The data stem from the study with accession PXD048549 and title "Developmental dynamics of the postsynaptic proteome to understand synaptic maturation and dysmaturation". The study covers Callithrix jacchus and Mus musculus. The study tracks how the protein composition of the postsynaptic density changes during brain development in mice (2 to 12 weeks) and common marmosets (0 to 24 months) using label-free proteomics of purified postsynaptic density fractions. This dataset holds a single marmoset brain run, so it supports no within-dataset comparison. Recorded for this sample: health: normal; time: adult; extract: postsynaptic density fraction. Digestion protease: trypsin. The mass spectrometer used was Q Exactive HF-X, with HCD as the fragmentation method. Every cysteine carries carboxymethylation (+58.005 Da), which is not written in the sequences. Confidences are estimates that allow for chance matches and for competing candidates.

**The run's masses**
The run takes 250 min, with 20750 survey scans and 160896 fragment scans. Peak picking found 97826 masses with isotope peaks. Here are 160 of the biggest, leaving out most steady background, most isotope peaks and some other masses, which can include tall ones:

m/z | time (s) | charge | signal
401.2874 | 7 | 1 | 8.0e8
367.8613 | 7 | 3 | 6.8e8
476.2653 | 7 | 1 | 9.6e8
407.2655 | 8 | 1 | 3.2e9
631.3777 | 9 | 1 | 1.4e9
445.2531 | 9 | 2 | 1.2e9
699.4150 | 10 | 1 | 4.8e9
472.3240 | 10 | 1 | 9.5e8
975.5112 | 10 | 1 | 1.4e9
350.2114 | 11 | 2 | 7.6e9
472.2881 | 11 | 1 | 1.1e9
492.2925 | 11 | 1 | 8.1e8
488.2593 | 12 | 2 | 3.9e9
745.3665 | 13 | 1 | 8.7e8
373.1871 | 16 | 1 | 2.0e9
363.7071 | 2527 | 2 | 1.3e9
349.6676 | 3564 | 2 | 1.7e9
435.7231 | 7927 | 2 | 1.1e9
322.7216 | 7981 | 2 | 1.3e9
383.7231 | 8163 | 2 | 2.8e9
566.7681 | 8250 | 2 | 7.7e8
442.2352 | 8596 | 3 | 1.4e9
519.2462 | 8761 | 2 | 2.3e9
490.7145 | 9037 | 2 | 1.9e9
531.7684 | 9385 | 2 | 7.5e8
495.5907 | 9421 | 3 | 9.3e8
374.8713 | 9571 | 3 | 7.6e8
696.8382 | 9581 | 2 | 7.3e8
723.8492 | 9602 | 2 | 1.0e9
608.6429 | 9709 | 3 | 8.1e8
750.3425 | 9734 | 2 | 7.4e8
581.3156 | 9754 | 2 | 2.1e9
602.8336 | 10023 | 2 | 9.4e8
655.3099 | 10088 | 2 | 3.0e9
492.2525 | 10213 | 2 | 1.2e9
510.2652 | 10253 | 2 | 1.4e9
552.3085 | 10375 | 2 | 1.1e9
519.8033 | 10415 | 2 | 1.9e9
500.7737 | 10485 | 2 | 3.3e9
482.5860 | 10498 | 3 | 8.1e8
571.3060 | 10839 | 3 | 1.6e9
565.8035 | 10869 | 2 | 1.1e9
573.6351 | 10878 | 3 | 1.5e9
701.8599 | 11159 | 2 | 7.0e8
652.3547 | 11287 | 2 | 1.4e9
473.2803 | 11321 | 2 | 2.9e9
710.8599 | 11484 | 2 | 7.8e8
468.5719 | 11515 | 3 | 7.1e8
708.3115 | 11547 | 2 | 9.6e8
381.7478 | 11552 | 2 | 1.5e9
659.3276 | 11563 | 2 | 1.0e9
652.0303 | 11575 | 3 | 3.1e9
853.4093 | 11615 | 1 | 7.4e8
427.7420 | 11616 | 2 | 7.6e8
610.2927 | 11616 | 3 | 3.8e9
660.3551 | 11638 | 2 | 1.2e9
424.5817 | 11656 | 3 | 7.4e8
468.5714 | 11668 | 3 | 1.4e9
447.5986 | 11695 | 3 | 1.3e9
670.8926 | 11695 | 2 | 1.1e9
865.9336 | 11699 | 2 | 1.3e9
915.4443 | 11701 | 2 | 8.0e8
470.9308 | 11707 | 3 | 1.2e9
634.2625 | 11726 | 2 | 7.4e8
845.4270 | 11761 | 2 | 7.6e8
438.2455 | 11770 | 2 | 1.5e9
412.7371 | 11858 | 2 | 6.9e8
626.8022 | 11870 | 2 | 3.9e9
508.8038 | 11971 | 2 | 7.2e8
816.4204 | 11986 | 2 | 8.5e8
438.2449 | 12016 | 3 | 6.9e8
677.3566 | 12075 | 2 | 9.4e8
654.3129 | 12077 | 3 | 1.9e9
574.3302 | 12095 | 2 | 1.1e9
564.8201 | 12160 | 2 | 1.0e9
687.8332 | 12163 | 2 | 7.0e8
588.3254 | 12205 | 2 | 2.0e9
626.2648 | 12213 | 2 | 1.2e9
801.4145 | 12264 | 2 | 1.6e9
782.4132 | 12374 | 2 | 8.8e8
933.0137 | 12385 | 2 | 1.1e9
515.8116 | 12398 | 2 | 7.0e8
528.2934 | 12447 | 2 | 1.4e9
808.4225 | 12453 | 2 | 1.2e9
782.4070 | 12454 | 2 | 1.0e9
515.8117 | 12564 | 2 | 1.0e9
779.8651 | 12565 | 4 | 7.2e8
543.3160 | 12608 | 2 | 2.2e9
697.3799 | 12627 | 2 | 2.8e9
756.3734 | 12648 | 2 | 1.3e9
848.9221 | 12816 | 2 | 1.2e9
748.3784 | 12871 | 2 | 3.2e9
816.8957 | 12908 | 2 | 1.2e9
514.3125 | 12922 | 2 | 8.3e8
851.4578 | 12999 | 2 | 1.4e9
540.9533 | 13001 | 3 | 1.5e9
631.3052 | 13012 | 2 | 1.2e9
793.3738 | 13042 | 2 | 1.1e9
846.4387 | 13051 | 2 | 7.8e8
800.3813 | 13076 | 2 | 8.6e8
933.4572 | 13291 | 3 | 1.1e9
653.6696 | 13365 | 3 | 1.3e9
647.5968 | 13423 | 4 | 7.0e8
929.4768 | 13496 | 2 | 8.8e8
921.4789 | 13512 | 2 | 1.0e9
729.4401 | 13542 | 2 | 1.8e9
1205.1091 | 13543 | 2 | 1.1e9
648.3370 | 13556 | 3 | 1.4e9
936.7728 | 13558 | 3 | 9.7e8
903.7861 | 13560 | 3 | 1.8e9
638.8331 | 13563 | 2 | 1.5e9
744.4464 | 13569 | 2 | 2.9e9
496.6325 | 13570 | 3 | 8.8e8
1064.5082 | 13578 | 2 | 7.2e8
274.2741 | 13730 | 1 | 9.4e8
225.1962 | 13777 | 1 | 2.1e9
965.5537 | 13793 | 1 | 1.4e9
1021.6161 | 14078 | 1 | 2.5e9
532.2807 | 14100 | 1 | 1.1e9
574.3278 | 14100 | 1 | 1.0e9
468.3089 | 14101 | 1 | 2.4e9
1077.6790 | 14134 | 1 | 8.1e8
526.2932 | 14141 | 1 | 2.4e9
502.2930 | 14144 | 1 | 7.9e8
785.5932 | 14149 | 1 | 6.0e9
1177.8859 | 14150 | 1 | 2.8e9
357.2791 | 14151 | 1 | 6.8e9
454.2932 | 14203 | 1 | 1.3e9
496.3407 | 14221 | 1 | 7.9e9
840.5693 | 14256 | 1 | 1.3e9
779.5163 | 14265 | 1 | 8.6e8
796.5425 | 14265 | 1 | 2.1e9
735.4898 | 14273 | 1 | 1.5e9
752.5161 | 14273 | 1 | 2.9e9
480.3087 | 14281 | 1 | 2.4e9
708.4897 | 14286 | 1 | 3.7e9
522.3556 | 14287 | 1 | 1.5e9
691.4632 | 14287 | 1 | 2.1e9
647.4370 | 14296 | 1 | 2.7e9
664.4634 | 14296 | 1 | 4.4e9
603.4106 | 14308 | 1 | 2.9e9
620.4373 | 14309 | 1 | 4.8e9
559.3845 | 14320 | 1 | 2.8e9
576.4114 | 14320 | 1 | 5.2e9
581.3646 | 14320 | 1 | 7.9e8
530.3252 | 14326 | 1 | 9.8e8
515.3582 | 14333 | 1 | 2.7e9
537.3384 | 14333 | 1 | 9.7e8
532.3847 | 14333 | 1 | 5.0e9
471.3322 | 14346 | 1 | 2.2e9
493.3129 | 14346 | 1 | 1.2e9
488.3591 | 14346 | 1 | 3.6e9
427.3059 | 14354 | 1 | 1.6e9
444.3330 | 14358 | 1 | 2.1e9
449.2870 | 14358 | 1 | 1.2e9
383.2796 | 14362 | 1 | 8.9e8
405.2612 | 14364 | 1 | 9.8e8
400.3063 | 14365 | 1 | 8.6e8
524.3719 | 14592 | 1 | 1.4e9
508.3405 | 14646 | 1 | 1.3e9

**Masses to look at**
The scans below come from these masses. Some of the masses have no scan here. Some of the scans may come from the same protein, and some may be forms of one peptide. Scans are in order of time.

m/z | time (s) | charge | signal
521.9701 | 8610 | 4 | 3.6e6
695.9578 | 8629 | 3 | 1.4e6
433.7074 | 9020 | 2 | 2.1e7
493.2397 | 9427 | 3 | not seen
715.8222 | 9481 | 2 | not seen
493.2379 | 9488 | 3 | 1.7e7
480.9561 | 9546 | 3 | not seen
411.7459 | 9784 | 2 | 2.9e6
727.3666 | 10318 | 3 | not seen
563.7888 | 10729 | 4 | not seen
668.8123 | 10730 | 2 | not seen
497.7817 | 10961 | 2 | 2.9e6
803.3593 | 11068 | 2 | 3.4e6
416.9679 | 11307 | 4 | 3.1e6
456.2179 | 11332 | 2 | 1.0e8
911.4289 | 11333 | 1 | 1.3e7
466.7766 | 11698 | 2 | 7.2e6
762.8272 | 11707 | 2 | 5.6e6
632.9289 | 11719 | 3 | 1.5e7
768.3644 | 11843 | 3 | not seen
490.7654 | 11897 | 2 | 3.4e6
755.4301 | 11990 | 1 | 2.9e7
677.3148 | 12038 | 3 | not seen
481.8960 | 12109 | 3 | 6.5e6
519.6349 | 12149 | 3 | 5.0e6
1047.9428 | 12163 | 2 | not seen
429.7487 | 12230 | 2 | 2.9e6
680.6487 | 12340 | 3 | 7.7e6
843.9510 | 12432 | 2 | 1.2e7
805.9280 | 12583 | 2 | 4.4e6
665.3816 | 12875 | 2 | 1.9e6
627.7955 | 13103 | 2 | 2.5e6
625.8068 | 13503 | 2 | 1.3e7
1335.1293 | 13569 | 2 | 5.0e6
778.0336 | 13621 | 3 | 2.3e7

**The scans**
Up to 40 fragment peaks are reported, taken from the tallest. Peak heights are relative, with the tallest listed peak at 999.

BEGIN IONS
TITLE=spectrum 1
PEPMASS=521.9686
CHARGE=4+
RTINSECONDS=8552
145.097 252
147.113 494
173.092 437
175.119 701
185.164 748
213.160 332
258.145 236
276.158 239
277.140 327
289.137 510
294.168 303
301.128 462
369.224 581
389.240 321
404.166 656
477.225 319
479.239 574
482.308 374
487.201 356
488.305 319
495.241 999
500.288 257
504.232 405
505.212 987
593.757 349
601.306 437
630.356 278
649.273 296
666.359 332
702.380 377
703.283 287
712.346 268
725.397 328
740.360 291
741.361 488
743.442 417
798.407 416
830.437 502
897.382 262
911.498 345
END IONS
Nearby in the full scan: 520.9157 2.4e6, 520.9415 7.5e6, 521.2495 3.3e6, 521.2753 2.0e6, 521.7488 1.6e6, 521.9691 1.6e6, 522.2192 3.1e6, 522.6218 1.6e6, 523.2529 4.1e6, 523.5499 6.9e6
Fragment ions:
175.119,y1
289.137,y2-NH3
593.757,y10++
649.273,y11-NH3++
897.382,y7
Interpretation: YGDGGSSFQSTTGHCVHMR
Chance of being right: 60%
Protein: Heterogeneous nuclear ribonucleoprotein H2 (HNRNPH2, U3EAJ2), if the peptide is right

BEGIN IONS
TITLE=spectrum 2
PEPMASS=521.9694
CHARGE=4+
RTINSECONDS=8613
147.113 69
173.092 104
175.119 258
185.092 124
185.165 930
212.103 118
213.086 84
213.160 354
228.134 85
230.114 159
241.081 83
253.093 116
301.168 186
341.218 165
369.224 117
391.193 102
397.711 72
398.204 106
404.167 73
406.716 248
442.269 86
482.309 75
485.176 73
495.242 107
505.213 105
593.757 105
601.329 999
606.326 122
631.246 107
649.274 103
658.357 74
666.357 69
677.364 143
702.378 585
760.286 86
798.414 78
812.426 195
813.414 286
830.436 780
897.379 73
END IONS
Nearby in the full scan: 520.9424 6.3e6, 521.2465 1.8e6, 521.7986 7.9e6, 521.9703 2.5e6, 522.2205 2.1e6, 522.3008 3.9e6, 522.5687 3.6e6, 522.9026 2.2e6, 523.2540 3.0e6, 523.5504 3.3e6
Fragment ions:
175.119,y1
593.757,y10++
649.274,y11-NH3++
897.379,y7
Interpretation: YGDGGSSFQSTTGHCVHMR
Chance of being right: 60%
Protein: Heterogeneous nuclear ribonucleoprotein H2 (HNRNPH2, U3EAJ2), if the peptide is right
Likely also present: LVQTPLTDR, 2+, precursor 521.80. Ions: b2 213.160, b3 341.218, y3 391.193, b4 442.269, y5 601.329, y6 702.378, y7 830.436

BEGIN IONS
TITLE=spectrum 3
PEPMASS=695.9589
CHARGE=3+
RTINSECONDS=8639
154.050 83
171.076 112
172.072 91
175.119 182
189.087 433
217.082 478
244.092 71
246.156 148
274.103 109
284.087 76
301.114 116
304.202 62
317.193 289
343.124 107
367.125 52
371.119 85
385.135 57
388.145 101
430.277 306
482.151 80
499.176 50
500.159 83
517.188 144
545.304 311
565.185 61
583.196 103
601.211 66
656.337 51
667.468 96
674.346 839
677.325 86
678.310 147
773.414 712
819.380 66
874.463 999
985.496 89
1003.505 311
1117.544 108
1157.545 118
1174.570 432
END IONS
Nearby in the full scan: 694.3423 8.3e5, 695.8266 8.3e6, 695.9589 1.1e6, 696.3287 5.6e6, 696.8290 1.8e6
Fragment ions:
175.119,y1
Interpretation: YGDGGSSFQSTTGHCVHMR at M+1
Chance of being right: 50%
Protein: Heterogeneous nuclear ribonucleoprotein H2 (HNRNPH2, U3EAJ2), if the peptide is right

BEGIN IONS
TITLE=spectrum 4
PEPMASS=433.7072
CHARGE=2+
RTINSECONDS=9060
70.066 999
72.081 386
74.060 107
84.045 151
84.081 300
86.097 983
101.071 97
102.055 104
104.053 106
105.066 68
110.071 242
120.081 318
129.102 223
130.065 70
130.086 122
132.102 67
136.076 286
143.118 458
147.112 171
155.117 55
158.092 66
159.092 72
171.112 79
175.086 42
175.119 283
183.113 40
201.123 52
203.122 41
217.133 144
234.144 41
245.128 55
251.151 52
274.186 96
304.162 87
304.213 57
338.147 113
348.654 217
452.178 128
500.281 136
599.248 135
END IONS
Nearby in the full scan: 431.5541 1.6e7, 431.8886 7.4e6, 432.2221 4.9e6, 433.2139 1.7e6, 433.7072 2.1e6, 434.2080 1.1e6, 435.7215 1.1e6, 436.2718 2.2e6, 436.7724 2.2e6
Fragment ions:
70.066,imm(P)
84.081,imm(K-NH3)
86.097,imm(L/I)
120.081,imm(F)
129.102,y1-H2O
130.086,y1-NH3
143.118,a2
147.112,y1
171.112,b2
217.133,internal PF-CO
234.144,y2
245.128,internal PF
348.654,y6++
452.178,y4
599.248,y5
Interpretation: GLPFGCSK
Chance of being right: 99%
Protein: Heterogeneous nuclear ribonucleoprotein H2 (HNRNPH2, U3EAJ2) (or a close relative)

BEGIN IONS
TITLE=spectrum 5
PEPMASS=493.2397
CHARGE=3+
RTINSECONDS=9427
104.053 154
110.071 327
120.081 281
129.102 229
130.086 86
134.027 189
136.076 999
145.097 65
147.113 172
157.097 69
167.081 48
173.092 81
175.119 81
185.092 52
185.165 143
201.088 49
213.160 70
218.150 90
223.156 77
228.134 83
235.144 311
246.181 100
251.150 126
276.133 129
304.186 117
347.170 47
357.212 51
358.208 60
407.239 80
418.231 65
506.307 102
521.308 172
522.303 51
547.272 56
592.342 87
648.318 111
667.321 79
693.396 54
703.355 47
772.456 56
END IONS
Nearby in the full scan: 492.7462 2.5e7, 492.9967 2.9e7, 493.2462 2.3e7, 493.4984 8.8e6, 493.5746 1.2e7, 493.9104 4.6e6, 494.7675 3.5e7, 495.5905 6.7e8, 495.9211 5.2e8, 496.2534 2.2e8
Fragment ions:
110.071,imm(H)
129.102,y1-H2O
130.086,y1-NH3
136.076,imm(Y)
147.113,y1
157.097,internal VG
173.092,internal EA-CO
185.165,internal LV-CO
201.088,internal EA
213.160,internal LV
218.150,y2
223.156,a2
251.150,b2
407.239,b4
418.231,y4
506.307,b5
547.272,y5
648.318,y6
667.321,b6
Interpretation: HLVGVCYTEAEAK
Chance of being right: 99%
Protein: Cytochrome c1, heme protein, mitochondrial (CYC1, F7HJT0)

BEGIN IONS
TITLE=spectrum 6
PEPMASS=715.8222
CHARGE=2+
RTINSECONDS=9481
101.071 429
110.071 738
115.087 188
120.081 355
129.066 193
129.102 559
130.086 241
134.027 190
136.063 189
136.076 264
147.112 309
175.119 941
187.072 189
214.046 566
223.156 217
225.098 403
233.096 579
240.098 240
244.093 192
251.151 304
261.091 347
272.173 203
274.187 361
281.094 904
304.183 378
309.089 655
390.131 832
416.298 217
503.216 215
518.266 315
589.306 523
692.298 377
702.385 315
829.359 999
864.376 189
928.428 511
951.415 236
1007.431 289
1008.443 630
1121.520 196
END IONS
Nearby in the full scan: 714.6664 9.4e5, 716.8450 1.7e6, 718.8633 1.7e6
Fragment ions:
101.071,imm(Q)
110.071,imm(H)
134.027,a1
175.119,y1
233.096,a2
261.091,b2
390.131,b3
503.216,b4
692.298,y5
829.359,y6
928.428,y7
Interpretation: CVELVHEEMQR
Chance of being right: 99%
Protein: Dynamin-1-like protein (DNM1L, F6TQ78)

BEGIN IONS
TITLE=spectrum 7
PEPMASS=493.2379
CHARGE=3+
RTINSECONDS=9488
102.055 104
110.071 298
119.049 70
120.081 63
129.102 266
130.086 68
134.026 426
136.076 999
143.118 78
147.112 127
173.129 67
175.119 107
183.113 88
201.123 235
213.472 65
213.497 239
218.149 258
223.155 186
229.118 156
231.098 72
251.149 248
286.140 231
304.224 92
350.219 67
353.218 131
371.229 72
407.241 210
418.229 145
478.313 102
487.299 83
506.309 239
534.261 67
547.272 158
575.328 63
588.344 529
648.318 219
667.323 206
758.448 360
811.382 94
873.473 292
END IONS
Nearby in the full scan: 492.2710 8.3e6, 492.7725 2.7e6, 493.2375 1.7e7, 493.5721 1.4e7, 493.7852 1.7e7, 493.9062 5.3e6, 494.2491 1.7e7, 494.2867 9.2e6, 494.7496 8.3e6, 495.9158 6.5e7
The same precursor as scan 5. The peaks in common include scan 5's b4, b5, b6, y1, y2, y4, y5 and y6.
Fragment ions:
102.055,imm(E)
110.071,imm(H)
129.102,y1-H2O
130.086,y1-NH3
136.076,imm(Y)
147.112,y1
201.123,y2-NH3
218.149,y2
223.155,a2
231.098,internal TE
251.149,b2
350.219,b3
407.241,b4
418.229,y4
478.313,a5
506.309,b5
547.272,y5
648.318,y6
667.323,b6
811.382,y7
Interpretation: HLVGVCYTEAEAK
Chance of being right: 99%
Protein: Cytochrome c1, heme protein, mitochondrial (CYC1, F7HJT0)
Likely also present: IDGITIQAR, 2+, precursor 493.79. Ions: y1 175.119, b2 229.118, b3 286.140, y4 487.299, y5 588.344, y7 758.448, y8 873.473

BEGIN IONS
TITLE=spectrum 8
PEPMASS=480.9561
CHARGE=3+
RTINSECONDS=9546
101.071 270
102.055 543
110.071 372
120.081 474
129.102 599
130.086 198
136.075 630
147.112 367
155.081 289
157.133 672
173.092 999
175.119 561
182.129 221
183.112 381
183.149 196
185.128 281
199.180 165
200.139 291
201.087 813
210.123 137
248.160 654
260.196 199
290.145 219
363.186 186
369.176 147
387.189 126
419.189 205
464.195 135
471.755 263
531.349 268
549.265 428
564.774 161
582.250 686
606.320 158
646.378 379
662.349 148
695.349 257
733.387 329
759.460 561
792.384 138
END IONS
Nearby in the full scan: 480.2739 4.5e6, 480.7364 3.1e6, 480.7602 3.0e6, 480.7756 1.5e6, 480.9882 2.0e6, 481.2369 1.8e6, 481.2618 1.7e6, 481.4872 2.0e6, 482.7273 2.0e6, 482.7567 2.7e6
Fragment ions:
101.071,imm(Q)
102.055,imm(E)
175.119,y1
606.320,y5
Interpretation: KLQLPAALESSKR
Chance of being right: 60%
Protein: Family with sequence similarity 171 member A1 (FAM171A1, U3FNU5), if the peptide is right
Likely also present: QVALWDTK, 2+, precursor 480.76. Ions: y1 147.112, y2 248.160, y3 363.186, y4 549.265, y5 662.349, y6 733.387

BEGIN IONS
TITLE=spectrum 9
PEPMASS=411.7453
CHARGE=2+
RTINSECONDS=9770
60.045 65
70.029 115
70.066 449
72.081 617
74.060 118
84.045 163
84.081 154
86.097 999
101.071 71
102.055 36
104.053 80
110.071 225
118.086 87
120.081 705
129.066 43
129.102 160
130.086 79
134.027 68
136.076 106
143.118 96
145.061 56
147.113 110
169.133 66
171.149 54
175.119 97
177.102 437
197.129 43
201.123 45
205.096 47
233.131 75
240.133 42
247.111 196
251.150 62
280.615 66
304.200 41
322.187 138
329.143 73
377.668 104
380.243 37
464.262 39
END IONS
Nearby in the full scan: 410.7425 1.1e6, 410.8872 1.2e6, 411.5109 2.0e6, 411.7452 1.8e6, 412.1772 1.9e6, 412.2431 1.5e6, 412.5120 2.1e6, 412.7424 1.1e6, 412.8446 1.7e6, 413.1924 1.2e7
Fragment ions: -
Interpretation: no peptide assigned

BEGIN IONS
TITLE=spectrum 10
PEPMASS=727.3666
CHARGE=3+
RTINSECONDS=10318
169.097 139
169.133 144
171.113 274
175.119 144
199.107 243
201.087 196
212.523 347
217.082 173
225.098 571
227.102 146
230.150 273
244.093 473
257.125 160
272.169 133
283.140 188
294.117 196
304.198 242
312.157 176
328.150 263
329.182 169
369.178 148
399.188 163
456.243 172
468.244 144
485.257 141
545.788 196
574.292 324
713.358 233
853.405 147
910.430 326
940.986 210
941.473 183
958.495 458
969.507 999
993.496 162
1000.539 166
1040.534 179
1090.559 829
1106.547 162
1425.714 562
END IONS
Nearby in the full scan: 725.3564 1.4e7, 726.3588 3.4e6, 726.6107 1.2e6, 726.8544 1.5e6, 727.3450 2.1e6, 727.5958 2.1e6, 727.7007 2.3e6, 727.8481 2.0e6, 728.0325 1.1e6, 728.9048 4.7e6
Fragment ions:
244.093,b3
545.788,y9++
910.430,b9-NH3
993.496,y8
1090.559,y9
Interpretation: GDALSLQQNYPPVQEHQQK
Chance of being right: 60%
Protein: Family with sequence similarity 171 member A1 (FAM171A1, U3FNU5), if the peptide is right

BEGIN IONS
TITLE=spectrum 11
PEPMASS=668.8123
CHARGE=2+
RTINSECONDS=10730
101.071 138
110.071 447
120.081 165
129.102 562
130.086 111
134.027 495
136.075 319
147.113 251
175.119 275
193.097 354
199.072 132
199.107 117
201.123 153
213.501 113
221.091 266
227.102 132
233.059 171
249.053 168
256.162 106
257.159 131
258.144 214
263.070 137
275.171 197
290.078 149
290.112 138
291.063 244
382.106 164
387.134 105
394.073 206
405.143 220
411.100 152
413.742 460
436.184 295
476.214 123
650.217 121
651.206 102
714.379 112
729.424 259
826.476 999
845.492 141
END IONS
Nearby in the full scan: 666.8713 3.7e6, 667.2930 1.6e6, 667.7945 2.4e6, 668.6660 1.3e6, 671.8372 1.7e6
Fragment ions:
136.075,imm(Y)
175.119,y1
193.097,a2
221.091,b2
258.144,internal TGV
382.106,b3
413.742,y8++
729.424,y7
826.476,y8
Interpretation: GYCEPPTGVSLR
Chance of being right: 80%
Protein: Cytochrome c1, heme protein, mitochondrial (CYC1, F7HJT0), if the peptide is right

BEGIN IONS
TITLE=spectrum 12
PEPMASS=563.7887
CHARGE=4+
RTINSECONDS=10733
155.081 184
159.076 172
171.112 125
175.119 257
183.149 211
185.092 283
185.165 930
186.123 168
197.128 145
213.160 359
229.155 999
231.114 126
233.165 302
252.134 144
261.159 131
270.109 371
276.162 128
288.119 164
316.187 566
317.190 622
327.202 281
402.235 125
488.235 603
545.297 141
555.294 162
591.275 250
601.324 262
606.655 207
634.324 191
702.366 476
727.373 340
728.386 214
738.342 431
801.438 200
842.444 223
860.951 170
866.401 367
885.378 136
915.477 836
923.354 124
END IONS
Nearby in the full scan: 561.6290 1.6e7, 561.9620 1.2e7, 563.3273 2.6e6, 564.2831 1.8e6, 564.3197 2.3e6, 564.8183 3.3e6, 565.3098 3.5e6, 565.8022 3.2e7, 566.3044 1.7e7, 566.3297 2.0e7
Fragment ions:
159.076,b2
270.109,b3-H2O
288.119,b3
402.235,y4
555.294,y16+++
606.655,y18+++
634.324,y12++
727.373,y14++
860.951,y17++
Interpretation: ASEFPGPLSVTSHSRPEAPGTK
Chance of being right: 90%
Protein: Family with sequence similarity 171 member A1 (FAM171A1, U3FNU5)

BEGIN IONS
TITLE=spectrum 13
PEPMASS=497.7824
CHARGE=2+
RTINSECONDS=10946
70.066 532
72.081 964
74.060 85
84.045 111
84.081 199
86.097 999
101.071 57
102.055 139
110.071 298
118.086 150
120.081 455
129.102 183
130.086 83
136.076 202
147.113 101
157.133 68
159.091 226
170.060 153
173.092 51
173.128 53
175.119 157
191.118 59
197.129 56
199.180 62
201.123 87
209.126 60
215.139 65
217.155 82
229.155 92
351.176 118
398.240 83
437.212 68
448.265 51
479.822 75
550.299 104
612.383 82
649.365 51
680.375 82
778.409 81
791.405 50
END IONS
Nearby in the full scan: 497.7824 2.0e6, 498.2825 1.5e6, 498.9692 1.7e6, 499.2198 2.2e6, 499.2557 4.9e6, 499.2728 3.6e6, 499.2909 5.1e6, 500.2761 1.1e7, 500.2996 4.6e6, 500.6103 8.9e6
Fragment ions:
72.081,imm(V)
84.045,imm(E-H2O)
86.097,imm(L/I)
102.055,imm(E)
110.071,imm(H)
118.086,y1
217.155,y2
437.212,b4
550.299,b5
649.365,b6
778.409,b7
Interpretation: LHDAIVEVV
Chance of being right: 75%
Protein: Dynamin-1-like protein (DNM1L, F6TQ78), if the peptide is right

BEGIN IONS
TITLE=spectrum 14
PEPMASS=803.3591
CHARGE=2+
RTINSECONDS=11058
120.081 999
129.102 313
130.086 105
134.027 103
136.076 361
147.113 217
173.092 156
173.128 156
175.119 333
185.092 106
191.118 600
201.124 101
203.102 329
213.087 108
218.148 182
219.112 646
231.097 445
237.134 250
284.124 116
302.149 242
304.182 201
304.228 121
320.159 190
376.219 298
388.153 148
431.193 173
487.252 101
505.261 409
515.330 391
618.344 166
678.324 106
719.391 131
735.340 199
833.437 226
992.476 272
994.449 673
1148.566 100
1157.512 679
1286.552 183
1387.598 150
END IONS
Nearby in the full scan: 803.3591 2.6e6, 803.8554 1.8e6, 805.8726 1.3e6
Fragment ions:
120.081,imm(F)
129.102,y1-H2O
130.086,y1-NH3
136.076,imm(Y)
147.113,y1
173.092,internal AT
191.118,a2
201.124,y2-NH3
203.102,internal TE-CO
213.087,internal TE-H2O
218.148,y2
219.112,b2
231.097,internal TE
302.149,b3-H2O
320.159,b3
376.219,y4
431.193,b4-H2O
487.252,y5-H2O
505.261,y5
618.344,y6
719.391,y7
833.437,y8
994.449,y9
1157.512,y10
1286.552,y11
1387.598,y12
Interpretation: FATEYCNTIEGTAK
Chance of being right: 99%
Protein: Dynamin-1-like protein (DNM1L, F6TQ78)

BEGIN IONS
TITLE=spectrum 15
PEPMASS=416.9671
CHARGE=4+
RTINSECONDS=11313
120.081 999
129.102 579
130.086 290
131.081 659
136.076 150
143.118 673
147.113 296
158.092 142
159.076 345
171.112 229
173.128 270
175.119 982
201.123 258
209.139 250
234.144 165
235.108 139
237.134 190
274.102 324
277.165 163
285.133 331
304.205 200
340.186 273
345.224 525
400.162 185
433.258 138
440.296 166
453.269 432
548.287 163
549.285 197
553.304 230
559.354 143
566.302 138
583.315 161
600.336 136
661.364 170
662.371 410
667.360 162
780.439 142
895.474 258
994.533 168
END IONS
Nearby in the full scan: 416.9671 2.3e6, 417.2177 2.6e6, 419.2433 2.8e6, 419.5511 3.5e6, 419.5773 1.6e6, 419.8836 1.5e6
Fragment ions:
120.081,imm(F)
158.092,y1-NH3
173.128,a2
175.119,y1
201.123,b2
274.102,internal SAD
277.165,y5++
345.224,y3
400.162,internal DFH
566.302,y10++
667.360,y6
780.439,y7
895.474,y8
994.533,y9
Interpretation: ISADFHVDLNHAAVR
Chance of being right: 99%
Protein: Dedicator of cytokinesis 10 (DOCK10, A0A5F4WI97)

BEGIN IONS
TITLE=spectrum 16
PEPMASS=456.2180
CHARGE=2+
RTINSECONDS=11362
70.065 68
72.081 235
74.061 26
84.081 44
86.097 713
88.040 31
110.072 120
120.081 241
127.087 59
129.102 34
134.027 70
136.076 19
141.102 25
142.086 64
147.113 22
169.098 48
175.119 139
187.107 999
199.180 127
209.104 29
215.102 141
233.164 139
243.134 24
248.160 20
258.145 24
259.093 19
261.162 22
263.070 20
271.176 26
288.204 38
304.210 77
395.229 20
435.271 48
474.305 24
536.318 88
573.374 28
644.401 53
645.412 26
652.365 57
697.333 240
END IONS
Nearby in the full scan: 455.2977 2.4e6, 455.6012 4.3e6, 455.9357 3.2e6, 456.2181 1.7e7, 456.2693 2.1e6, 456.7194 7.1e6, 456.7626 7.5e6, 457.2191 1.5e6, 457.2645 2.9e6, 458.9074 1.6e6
Fragment ions:
72.081,imm(V)
74.061,imm(T)
86.097,imm(L/I)
88.040,a1
120.081,imm(F)
175.119,y1
187.107,a2
215.102,b2
233.164,internal FL-CO
261.162,internal FL
263.070,internal CT
271.176,y2-NH3
288.204,y2
435.271,y3
536.318,y4
697.333,y5
Interpretation: DVCTFLR
Chance of being right: 99%
Protein: Cytochrome c1, heme protein, mitochondrial (CYC1, F7HJT0)

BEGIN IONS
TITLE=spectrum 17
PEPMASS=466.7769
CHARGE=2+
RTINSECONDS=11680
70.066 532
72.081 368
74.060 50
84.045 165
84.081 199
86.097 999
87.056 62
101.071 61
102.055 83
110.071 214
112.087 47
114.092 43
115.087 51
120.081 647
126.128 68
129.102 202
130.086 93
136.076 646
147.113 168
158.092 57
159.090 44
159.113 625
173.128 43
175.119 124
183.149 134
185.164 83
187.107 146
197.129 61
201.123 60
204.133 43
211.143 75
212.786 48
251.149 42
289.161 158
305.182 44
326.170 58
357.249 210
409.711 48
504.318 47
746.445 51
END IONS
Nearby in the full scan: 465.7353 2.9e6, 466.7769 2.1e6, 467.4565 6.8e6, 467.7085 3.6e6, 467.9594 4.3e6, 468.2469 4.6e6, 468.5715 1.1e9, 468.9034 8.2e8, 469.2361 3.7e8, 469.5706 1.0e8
Fragment ions:
70.066,imm(P)
72.081,imm(V)
84.045,imm(E-H2O)
84.081,imm(K-NH3)
86.097,imm(L/I)
102.055,imm(E)
120.081,imm(F)
129.102,y1-H2O
130.086,y1-NH3
147.113,y1
159.113,a2
183.149,internal PL-CO
187.107,b2
211.143,internal PL
357.249,y3
504.318,y4
746.445,y6
Interpretation: SVEIFPLK
Chance of being right: 99%
Protein: Family with sequence similarity 171 member A1 (FAM171A1, U3FNU5)

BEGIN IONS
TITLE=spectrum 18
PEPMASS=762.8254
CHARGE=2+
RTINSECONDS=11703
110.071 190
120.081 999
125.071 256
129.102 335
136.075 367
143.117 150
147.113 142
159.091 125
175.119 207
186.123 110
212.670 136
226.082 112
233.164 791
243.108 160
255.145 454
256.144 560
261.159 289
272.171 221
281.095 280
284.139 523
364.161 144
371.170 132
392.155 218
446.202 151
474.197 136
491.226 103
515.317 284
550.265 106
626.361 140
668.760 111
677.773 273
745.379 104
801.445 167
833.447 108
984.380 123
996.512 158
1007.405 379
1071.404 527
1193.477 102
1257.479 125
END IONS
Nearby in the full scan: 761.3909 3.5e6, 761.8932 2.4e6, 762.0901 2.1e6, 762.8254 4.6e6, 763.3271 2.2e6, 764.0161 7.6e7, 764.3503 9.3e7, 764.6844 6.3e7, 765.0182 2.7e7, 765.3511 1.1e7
Fragment ions:
143.117,a2
159.091,imm(W)
175.119,y1
550.265,y4
668.760,y11-H2O++
677.773,y11++
984.380,y8
1007.405,y9-CH4SO
1071.404,y9
1257.479,y10
Interpretation: GLPWSCSADEVM[+15.9949]R
Chance of being right: 99%
Protein: Heterogeneous nuclear ribonucleoprotein H2 (HNRNPH2, U3EAJ2)

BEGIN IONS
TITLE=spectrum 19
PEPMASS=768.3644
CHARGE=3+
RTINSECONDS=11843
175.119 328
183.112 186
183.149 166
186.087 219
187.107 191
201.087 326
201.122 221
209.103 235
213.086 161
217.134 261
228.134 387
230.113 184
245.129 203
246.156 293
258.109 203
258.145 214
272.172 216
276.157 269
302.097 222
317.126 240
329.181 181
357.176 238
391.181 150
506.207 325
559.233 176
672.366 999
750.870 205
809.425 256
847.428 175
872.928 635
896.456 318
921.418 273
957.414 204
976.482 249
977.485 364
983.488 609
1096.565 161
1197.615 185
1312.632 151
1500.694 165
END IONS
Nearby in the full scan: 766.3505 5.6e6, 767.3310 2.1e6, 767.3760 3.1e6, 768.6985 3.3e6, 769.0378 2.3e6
Fragment ions:
175.119,y1
183.112,internal LS-H2O
201.087,internal AE
201.122,internal LS
213.086,internal DP
217.134,internal PF-CO
228.134,b3
245.129,internal PF
246.156,y2
258.109,internal GAE
329.181,a4
357.176,b4
559.233,b6
672.366,y6
750.870,y14++
809.425,y7
872.928,y16++
896.456,y8
921.418,b18++
983.488,y9
1096.565,y10
1197.615,y11
1312.632,y12
Interpretation: VGAESDPFSTDTLSSHPLSEAR
Chance of being right: 99%
Protein: Ankyrin repeat and IBR domain-containing protein 1 (ANKIB1, A0A8I3X1Z6)

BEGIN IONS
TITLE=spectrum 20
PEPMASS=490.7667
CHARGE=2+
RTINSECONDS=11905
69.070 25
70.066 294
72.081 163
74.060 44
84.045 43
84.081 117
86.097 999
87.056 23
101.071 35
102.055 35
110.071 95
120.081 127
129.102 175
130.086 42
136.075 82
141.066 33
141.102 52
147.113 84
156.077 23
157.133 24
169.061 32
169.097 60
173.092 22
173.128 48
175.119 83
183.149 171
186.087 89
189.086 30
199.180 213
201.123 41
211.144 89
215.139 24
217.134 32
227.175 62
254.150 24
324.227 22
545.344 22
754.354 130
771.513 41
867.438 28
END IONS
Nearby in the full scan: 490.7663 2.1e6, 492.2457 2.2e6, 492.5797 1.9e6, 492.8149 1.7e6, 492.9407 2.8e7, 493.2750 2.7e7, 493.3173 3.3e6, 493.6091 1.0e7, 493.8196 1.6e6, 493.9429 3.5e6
Fragment ions:
74.060,imm(T)
86.097,imm(L/I)
120.081,imm(F)
175.119,y1
199.180,a2
227.175,b2
754.354,y6
867.438,y7
Interpretation: ILGTFLCR
Chance of being right: 90%
Protein: Ankyrin repeat and IBR domain-containing protein 1 (ANKIB1, A0A8I3X1Z6)

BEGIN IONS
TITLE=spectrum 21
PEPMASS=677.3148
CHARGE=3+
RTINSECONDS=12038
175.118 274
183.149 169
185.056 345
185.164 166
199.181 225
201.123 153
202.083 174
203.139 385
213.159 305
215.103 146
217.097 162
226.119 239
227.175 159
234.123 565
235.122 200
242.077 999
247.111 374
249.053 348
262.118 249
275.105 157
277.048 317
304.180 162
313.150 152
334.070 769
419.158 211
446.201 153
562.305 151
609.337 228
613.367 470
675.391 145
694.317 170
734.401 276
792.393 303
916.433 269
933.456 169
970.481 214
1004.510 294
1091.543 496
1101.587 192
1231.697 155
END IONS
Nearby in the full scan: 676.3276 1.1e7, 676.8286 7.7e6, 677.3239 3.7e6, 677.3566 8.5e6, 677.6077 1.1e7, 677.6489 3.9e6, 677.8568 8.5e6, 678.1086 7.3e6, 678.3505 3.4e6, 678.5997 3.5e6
Fragment ions:
249.053,a2
277.048,b2
334.070,b3
446.201,y9-NH3++
694.317,y7
792.393,y15++
Interpretation: DCGIPLSHLQVDGGMTSNK
Chance of being right: 60%
Protein: glycerol kinase (GK, A0A2R8MDU3), if the peptide is right

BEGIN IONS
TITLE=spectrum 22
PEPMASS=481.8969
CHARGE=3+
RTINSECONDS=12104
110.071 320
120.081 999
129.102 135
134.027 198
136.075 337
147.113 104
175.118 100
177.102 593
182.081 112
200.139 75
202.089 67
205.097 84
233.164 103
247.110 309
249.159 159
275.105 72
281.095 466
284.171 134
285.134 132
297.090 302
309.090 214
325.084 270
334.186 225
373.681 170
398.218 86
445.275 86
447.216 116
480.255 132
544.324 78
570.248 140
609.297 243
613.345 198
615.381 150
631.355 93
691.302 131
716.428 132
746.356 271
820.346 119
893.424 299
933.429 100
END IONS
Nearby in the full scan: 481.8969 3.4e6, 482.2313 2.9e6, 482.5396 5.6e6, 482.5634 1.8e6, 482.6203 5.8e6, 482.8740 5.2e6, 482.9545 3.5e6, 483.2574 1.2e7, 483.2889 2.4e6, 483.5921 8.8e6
Fragment ions:
110.071,imm(H)
120.081,imm(F)
136.075,imm(Y)
175.118,y1
177.102,internal FG-CO
205.097,internal FG
247.110,a2
275.105,b2
285.134,internal FH
297.090,internal CY-CO
325.084,internal CY
373.681,y6++
398.218,internal IFH
447.216,y7++
480.255,y4
609.297,y5
746.356,y6
893.424,y7
Interpretation: ICYIFHETFGR
Chance of being right: 99%
Protein: Dynamin-1-like protein (DNM1L, F6TQ78)

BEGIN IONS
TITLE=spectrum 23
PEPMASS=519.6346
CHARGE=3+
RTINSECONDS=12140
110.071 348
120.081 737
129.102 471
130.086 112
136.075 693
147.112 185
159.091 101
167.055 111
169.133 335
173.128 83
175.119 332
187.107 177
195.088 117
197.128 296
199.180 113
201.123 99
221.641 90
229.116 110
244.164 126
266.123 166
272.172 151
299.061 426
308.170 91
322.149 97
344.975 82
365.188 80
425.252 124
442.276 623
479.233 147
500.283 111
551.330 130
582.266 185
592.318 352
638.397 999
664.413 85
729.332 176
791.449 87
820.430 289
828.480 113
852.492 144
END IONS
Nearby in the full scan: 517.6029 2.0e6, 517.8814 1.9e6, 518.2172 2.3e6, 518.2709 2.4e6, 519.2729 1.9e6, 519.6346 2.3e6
Fragment ions:
110.071,imm(H)
169.133,internal VP-CO
175.119,y1
195.088,b2
197.128,internal VP
201.123,internal LD-CO
221.641,y4++
229.116,internal LD
266.123,b3
308.170,internal HAV
365.188,b4
425.252,y4-NH3
442.276,y4
479.233,b5
592.318,b6
638.397,y6
820.430,b8
852.492,y8
Interpretation: GHAVNLLDVPVPVAR
Chance of being right: 99%
Protein: Dynamin-1-like protein (DNM1L, F6TQ78)

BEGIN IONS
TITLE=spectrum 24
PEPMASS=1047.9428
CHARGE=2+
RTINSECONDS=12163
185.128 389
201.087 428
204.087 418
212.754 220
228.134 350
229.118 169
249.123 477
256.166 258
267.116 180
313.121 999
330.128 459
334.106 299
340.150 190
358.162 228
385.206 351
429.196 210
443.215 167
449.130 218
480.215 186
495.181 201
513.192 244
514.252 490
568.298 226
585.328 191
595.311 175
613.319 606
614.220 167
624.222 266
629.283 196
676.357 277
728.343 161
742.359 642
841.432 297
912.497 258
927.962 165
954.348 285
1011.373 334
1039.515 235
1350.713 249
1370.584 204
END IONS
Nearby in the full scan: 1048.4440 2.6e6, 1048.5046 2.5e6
Fragment ions:
185.128,b2
201.087,internal AE
228.134,internal VQ
229.118,internal EV
249.123,y2-CH4SO
256.166,b3
313.121,y2
330.128,internal AEE
334.106,internal GEM[+15.9949]
340.150,internal EEV-H2O
358.162,internal EEV
385.206,b4
429.196,internal AEEV
443.215,internal LAEE
513.192,internal PNEDG
514.252,b5
585.328,a6
595.311,b6-H2O
613.319,b6
614.220,y5
742.359,b7
841.432,b8
954.348,y8
1011.373,y9
Interpretation: ALAEEVEVQDGPNEDGEM[+15.9949]F
Chance of being right: 99%
Protein: Cytochrome c1, heme protein, mitochondrial (CYC1, F7HJT0)

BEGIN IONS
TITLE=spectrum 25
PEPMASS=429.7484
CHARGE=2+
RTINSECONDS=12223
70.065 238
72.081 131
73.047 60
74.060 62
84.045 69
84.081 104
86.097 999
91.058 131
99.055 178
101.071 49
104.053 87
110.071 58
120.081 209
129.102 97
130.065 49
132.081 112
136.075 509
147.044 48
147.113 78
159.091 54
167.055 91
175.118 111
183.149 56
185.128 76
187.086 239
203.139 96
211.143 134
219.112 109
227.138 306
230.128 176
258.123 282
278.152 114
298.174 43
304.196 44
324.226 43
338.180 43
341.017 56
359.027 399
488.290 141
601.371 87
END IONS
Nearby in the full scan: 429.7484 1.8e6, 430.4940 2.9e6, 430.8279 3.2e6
Fragment ions:
70.065,imm(P)
84.081,imm(K-NH3)
86.097,imm(L/I)
104.053,imm(M)
129.102,y1-H2O
147.113,y1
159.091,imm(W)
230.128,a2
258.123,b2
278.152,y2
324.226,internal LPL
488.290,y4
601.371,y5
Interpretation: AWLPLMK
Chance of being right: 55%
Protein: Dedicator of cytokinesis 10 (DOCK10, A0A5F4WI97), if the peptide is right

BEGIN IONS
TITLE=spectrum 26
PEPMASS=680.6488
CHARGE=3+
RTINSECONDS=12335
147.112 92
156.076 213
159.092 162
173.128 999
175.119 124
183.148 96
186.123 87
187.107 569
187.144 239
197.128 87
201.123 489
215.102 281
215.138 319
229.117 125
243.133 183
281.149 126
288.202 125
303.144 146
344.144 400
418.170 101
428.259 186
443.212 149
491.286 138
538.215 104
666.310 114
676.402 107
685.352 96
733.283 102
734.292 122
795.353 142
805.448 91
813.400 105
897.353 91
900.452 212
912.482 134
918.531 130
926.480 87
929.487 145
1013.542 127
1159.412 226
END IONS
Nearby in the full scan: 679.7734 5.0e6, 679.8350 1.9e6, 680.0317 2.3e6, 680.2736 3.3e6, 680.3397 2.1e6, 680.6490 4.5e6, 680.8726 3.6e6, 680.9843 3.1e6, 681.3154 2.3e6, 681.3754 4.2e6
Fragment ions:
147.112,y1
215.138,a2
243.133,b2
538.215,y4
666.310,y5
795.353,y6
Interpretation: EILHSVYECIEKTCEK
Chance of being right: 90%
Protein: glycerol kinase (GK, A0A2R8MDU3)

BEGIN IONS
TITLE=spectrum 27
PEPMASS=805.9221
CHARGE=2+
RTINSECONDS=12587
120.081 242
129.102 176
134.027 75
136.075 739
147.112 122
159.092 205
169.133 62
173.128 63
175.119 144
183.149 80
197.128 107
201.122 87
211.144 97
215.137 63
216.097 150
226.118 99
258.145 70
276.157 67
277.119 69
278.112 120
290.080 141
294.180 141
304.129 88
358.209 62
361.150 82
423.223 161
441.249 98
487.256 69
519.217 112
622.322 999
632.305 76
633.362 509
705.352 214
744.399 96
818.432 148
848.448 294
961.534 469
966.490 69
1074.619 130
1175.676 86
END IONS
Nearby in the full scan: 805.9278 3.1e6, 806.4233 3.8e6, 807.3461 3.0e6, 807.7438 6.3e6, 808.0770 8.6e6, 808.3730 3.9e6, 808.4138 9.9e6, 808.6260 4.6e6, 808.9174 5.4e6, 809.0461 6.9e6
Fragment ions:
120.081,imm(F)
129.102,y1-H2O
136.075,imm(Y)
147.112,y1
173.128,internal LS-CO
183.149,internal PL-CO
197.128,internal TI-H2O
201.122,internal LS
211.144,internal PL
215.137,internal TI
216.097,internal NT
226.118,internal QP
258.145,y2-H2O
276.157,y2
277.119,internal FE
278.112,internal YN
304.129,b3-H2O
358.209,internal PLF
423.223,y3
487.256,internal PLFE
519.217,b5-H2O
632.305,b6-H2O
633.362,y5
744.399,y6-NH3
848.448,y7
961.534,y8
1074.619,y9
1175.676,y10
Interpretation: ASYNTILSQPLFEK
Chance of being right: 99%
Protein: Family with sequence similarity 171 member A1 (FAM171A1, U3FNU5)

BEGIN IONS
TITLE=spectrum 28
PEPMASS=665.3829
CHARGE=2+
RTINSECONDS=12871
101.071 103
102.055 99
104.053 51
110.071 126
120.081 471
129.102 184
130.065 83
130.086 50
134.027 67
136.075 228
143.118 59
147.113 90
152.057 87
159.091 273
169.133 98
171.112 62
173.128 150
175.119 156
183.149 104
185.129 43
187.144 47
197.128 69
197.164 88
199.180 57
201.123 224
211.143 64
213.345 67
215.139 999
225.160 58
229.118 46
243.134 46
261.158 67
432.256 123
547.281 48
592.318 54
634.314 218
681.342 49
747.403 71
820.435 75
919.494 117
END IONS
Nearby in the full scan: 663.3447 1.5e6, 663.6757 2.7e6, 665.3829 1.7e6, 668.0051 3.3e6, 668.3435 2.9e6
Relative to scan 23, the neutral mass is about 227.13 Da lighter. Recurring here: scan 23's b6 and b8. Shifted by that mass: scan 23's y4 to 215.139 (y2 here).
Fragment ions:
110.071,imm(H)
197.128,y2-H2O
215.139,y2
592.318,b6
820.435,b8
919.494,b9
Interpretation: GHAVNLLDVPVPV
Chance of being right: 70%
Protein: Dynamin-1-like protein (DNM1L, F6TQ78), if the peptide is right

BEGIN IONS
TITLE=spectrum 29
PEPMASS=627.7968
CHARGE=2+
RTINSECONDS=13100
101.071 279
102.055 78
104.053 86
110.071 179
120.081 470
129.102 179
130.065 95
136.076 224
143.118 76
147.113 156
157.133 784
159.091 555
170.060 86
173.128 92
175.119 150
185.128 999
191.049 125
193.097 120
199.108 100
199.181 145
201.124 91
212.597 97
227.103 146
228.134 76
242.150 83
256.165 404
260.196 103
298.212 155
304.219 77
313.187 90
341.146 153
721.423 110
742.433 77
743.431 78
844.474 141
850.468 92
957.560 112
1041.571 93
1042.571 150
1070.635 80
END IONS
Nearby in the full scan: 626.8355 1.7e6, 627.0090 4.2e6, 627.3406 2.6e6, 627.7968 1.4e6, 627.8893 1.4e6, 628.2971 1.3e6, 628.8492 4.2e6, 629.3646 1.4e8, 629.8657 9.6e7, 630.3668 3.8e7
Fragment ions:
102.055,imm(E)
120.081,imm(F)
129.102,y1-H2O
147.113,y1
159.091,imm(W)
191.049,a2
260.196,y2
721.423,y6
850.468,y7
Interpretation: GCWESFLNLK
Chance of being right: 90%
Protein: Ankyrin repeat and IBR domain-containing protein 1 (ANKIB1, A0A8I3X1Z6)

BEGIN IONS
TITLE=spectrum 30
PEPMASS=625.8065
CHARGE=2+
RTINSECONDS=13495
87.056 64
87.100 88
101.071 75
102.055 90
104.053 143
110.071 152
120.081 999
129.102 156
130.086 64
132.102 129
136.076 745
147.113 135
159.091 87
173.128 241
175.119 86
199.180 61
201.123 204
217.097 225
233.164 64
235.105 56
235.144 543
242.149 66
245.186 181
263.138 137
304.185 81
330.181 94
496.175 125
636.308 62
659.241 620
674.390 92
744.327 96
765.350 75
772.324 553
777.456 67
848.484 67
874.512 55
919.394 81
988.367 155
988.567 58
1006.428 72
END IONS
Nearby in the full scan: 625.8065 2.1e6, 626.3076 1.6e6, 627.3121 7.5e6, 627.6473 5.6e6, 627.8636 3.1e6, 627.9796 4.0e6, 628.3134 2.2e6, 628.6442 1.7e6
Fragment ions:
102.055,imm(E)
110.071,imm(H)
120.081,imm(F)
132.102,y1
136.076,imm(Y)
173.128,internal SL-CO
201.123,internal SL
245.186,y2
496.175,b5
659.241,b6
744.327,a7
772.324,b7
919.394,b8
1006.428,b9
Interpretation: HGGEDYIFSLL
Chance of being right: 99%
Protein: Cytochrome c1, heme protein, mitochondrial (CYC1, F7HJT0)

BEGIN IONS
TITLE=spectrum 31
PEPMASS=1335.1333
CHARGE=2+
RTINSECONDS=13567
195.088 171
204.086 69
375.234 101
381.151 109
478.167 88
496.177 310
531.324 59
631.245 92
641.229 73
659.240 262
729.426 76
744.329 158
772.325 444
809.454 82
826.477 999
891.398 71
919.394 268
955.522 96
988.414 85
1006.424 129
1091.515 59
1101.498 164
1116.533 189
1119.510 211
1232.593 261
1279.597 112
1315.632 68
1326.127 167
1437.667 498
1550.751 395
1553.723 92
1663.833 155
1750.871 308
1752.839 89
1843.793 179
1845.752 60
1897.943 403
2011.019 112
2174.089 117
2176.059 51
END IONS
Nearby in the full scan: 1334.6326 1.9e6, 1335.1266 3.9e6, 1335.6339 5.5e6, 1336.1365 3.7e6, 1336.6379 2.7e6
Compared with scan 30, the neutral mass is about 1418.65 Da heavier. Shared peaks include that scan's b5, b6, b7, b8 and b9. Shifted by that mass: that scan's y1 to 1550.751 (y14 here), y2 to 1663.833 (y15 here).
Fragment ions:
195.088,b2
375.234,y3
381.151,b4
478.167,b5-H2O
496.177,b5
531.324,y5
631.245,a6
641.229,b6-H2O
659.240,b6
729.426,y7
744.329,a7
772.325,b7
809.454,y8-NH3
826.477,y8
891.398,a8
919.394,b8
955.522,y9
988.414,b9-H2O
1006.424,b9
1091.515,a10
1101.498,b10-H2O
1116.533,y10
1119.510,b10
1232.593,b11
1279.597,y11
1315.632,b12-H2O
1326.127,p-H2O++
1437.667,y13
1550.751,y14
1553.723,b14
1663.833,y15
1750.871,y16
1843.793,b16
1897.943,y17
2011.019,y18
2174.089,y19
Interpretation: HGGEDYIFSLLTGYCEPPTGVSLR
Chance of being right: 99%
Protein: Cytochrome c1, heme protein, mitochondrial (CYC1, F7HJT0)

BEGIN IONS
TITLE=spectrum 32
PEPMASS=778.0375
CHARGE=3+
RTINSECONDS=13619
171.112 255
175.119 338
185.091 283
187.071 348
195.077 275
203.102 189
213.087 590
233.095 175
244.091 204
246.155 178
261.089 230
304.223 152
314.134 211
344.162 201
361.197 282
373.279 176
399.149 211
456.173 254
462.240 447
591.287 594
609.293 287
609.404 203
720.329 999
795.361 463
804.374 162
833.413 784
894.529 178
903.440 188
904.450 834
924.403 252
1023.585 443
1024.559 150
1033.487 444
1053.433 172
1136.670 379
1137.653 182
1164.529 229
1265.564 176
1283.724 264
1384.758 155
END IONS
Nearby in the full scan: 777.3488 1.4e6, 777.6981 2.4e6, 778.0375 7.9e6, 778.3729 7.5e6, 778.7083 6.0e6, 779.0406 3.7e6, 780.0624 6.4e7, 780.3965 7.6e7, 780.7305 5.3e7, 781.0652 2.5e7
Fragment ions:
203.102,a2
213.087,b2-H2O
244.091,internal EGG
314.134,internal PDT
373.279,y3
399.149,b4-H2O
456.173,b5-H2O
609.404,y5
894.529,y8
1023.585,y9
1136.670,y10
1283.724,y11
1384.758,y12
Interpretation: ETEGGCPDTTFIEDAVHVLLK
Chance of being right: 90%
Protein: Ankyrin repeat and IBR domain-containing protein 1 (ANKIB1, A0A8I3X1Z6)
Likely also present: VASNPYTWFTMEALEETWR, 3+, precursor 777.70. Ions: b2 171.112, y1 175.119, y2 361.197, y3 462.240, y4 591.287, y5 720.329, y6 833.413, y7 904.450, y8 1033.487, y9 1164.529

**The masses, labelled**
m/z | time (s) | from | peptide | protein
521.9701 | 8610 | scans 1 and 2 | YGDGGSSFQSTTGHCVHMR (uncertain) | HNRNPH2, if the peptide is right
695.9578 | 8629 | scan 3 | YGDGGSSFQSTTGHCVHMR at M+1 (only a guess) | HNRNPH2, if the peptide is right
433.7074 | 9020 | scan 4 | GLPFGCSK | HNRNPH2 (or a close relative)
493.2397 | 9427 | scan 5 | HLVGVCYTEAEAK | CYC1
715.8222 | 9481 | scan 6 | CVELVHEEMQR | DNM1L
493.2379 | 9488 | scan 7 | HLVGVCYTEAEAK | CYC1
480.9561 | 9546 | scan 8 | KLQLPAALESSKR (uncertain) | FAM171A1, if the peptide is right
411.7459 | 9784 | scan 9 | unlabelled | -
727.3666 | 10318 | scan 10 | GDALSLQQNYPPVQEHQQK (uncertain) | FAM171A1, if the peptide is right
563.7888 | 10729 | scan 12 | ASEFPGPLSVTSHSRPEAPGTK | FAM171A1
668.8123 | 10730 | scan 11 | GYCEPPTGVSLR (uncertain) | CYC1, if the peptide is right
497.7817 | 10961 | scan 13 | LHDAIVEVV (uncertain) | DNM1L, if the peptide is right
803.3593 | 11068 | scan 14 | FATEYCNTIEGTAK | DNM1L
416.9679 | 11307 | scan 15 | ISADFHVDLNHAAVR | DOCK10
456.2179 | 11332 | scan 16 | DVCTFLR | CYC1
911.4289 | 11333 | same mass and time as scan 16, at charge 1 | DVCTFLR | CYC1
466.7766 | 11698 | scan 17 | SVEIFPLK | FAM171A1
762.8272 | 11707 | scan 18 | GLPWSCSADEVM[+15.9949]R | HNRNPH2
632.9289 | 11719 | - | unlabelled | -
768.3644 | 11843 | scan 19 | VGAESDPFSTDTLSSHPLSEAR | ANKIB1
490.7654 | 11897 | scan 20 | ILGTFLCR | ANKIB1
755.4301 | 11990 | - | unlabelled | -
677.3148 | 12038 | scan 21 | DCGIPLSHLQVDGGMTSNK (uncertain) | glycerol kinase (A0A2R8MDU3), if the peptide is right
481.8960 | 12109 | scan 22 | ICYIFHETFGR | DNM1L
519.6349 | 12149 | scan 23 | GHAVNLLDVPVPVAR | DNM1L
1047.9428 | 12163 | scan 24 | ALAEEVEVQDGPNEDGEM[+15.9949]F | CYC1
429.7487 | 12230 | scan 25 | AWLPLMK (uncertain) | DOCK10, if the peptide is right
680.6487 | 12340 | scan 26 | EILHSVYECIEKTCEK | glycerol kinase (A0A2R8MDU3)
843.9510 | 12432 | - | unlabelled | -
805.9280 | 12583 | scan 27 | ASYNTILSQPLFEK | FAM171A1
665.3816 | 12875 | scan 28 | GHAVNLLDVPVPV (uncertain) | DNM1L, if the peptide is right
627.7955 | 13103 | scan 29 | GCWESFLNLK | ANKIB1
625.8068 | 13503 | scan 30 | HGGEDYIFSLL | CYC1
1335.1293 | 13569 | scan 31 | HGGEDYIFSLLTGYCEPPTGVSLR | CYC1
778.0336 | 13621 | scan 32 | ETEGGCPDTTFIEDAVHVLLK | ANKIB1

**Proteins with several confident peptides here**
- Scans 4 and 18: 2 peptides of Heterogeneous nuclear ribonucleoprotein H2 (HNRNPH2, U3EAJ2). These scans cover residues 17-29 and 117-124 of its 449 residues. 1 of the peptides could also come from a close relative. Scans 1, 2 and 3 may belong here too.
- Scans 5, 7, 16, 24, 30 and 31: 5 peptides of Cytochrome c1, heme protein, mitochondrial (CYC1, F7HJT0). These scans cover residues 134-165, 205-228 and 269-275 of its 325 residues. Scan 11 may belong here too.
- Scans 6, 14, 22 and 23: 4 peptides of Dynamin-1-like protein (DNM1L, F6TQ78). These scans cover residues 353-366, 379-389, 444-454 and 633-647 of its 749 residues. Scans 13 and 28 may belong here too.
- Scans 12, 17 and 27: 3 peptides of Family with sequence similarity 171 member A1 (FAM171A1, U3FNU5). These scans cover residues 370-391, 460-467 and 487-500 of its 890 residues. Scans 8 and 10 may belong here too.
- Scans 19, 20, 29 and 32: 4 peptides of Ankyrin repeat and IBR domain-containing protein 1 (ANKIB1, A0A8I3X1Z6). These scans cover residues 100-107, 397-406, 674-694 and 964-985 of its 1128 residues.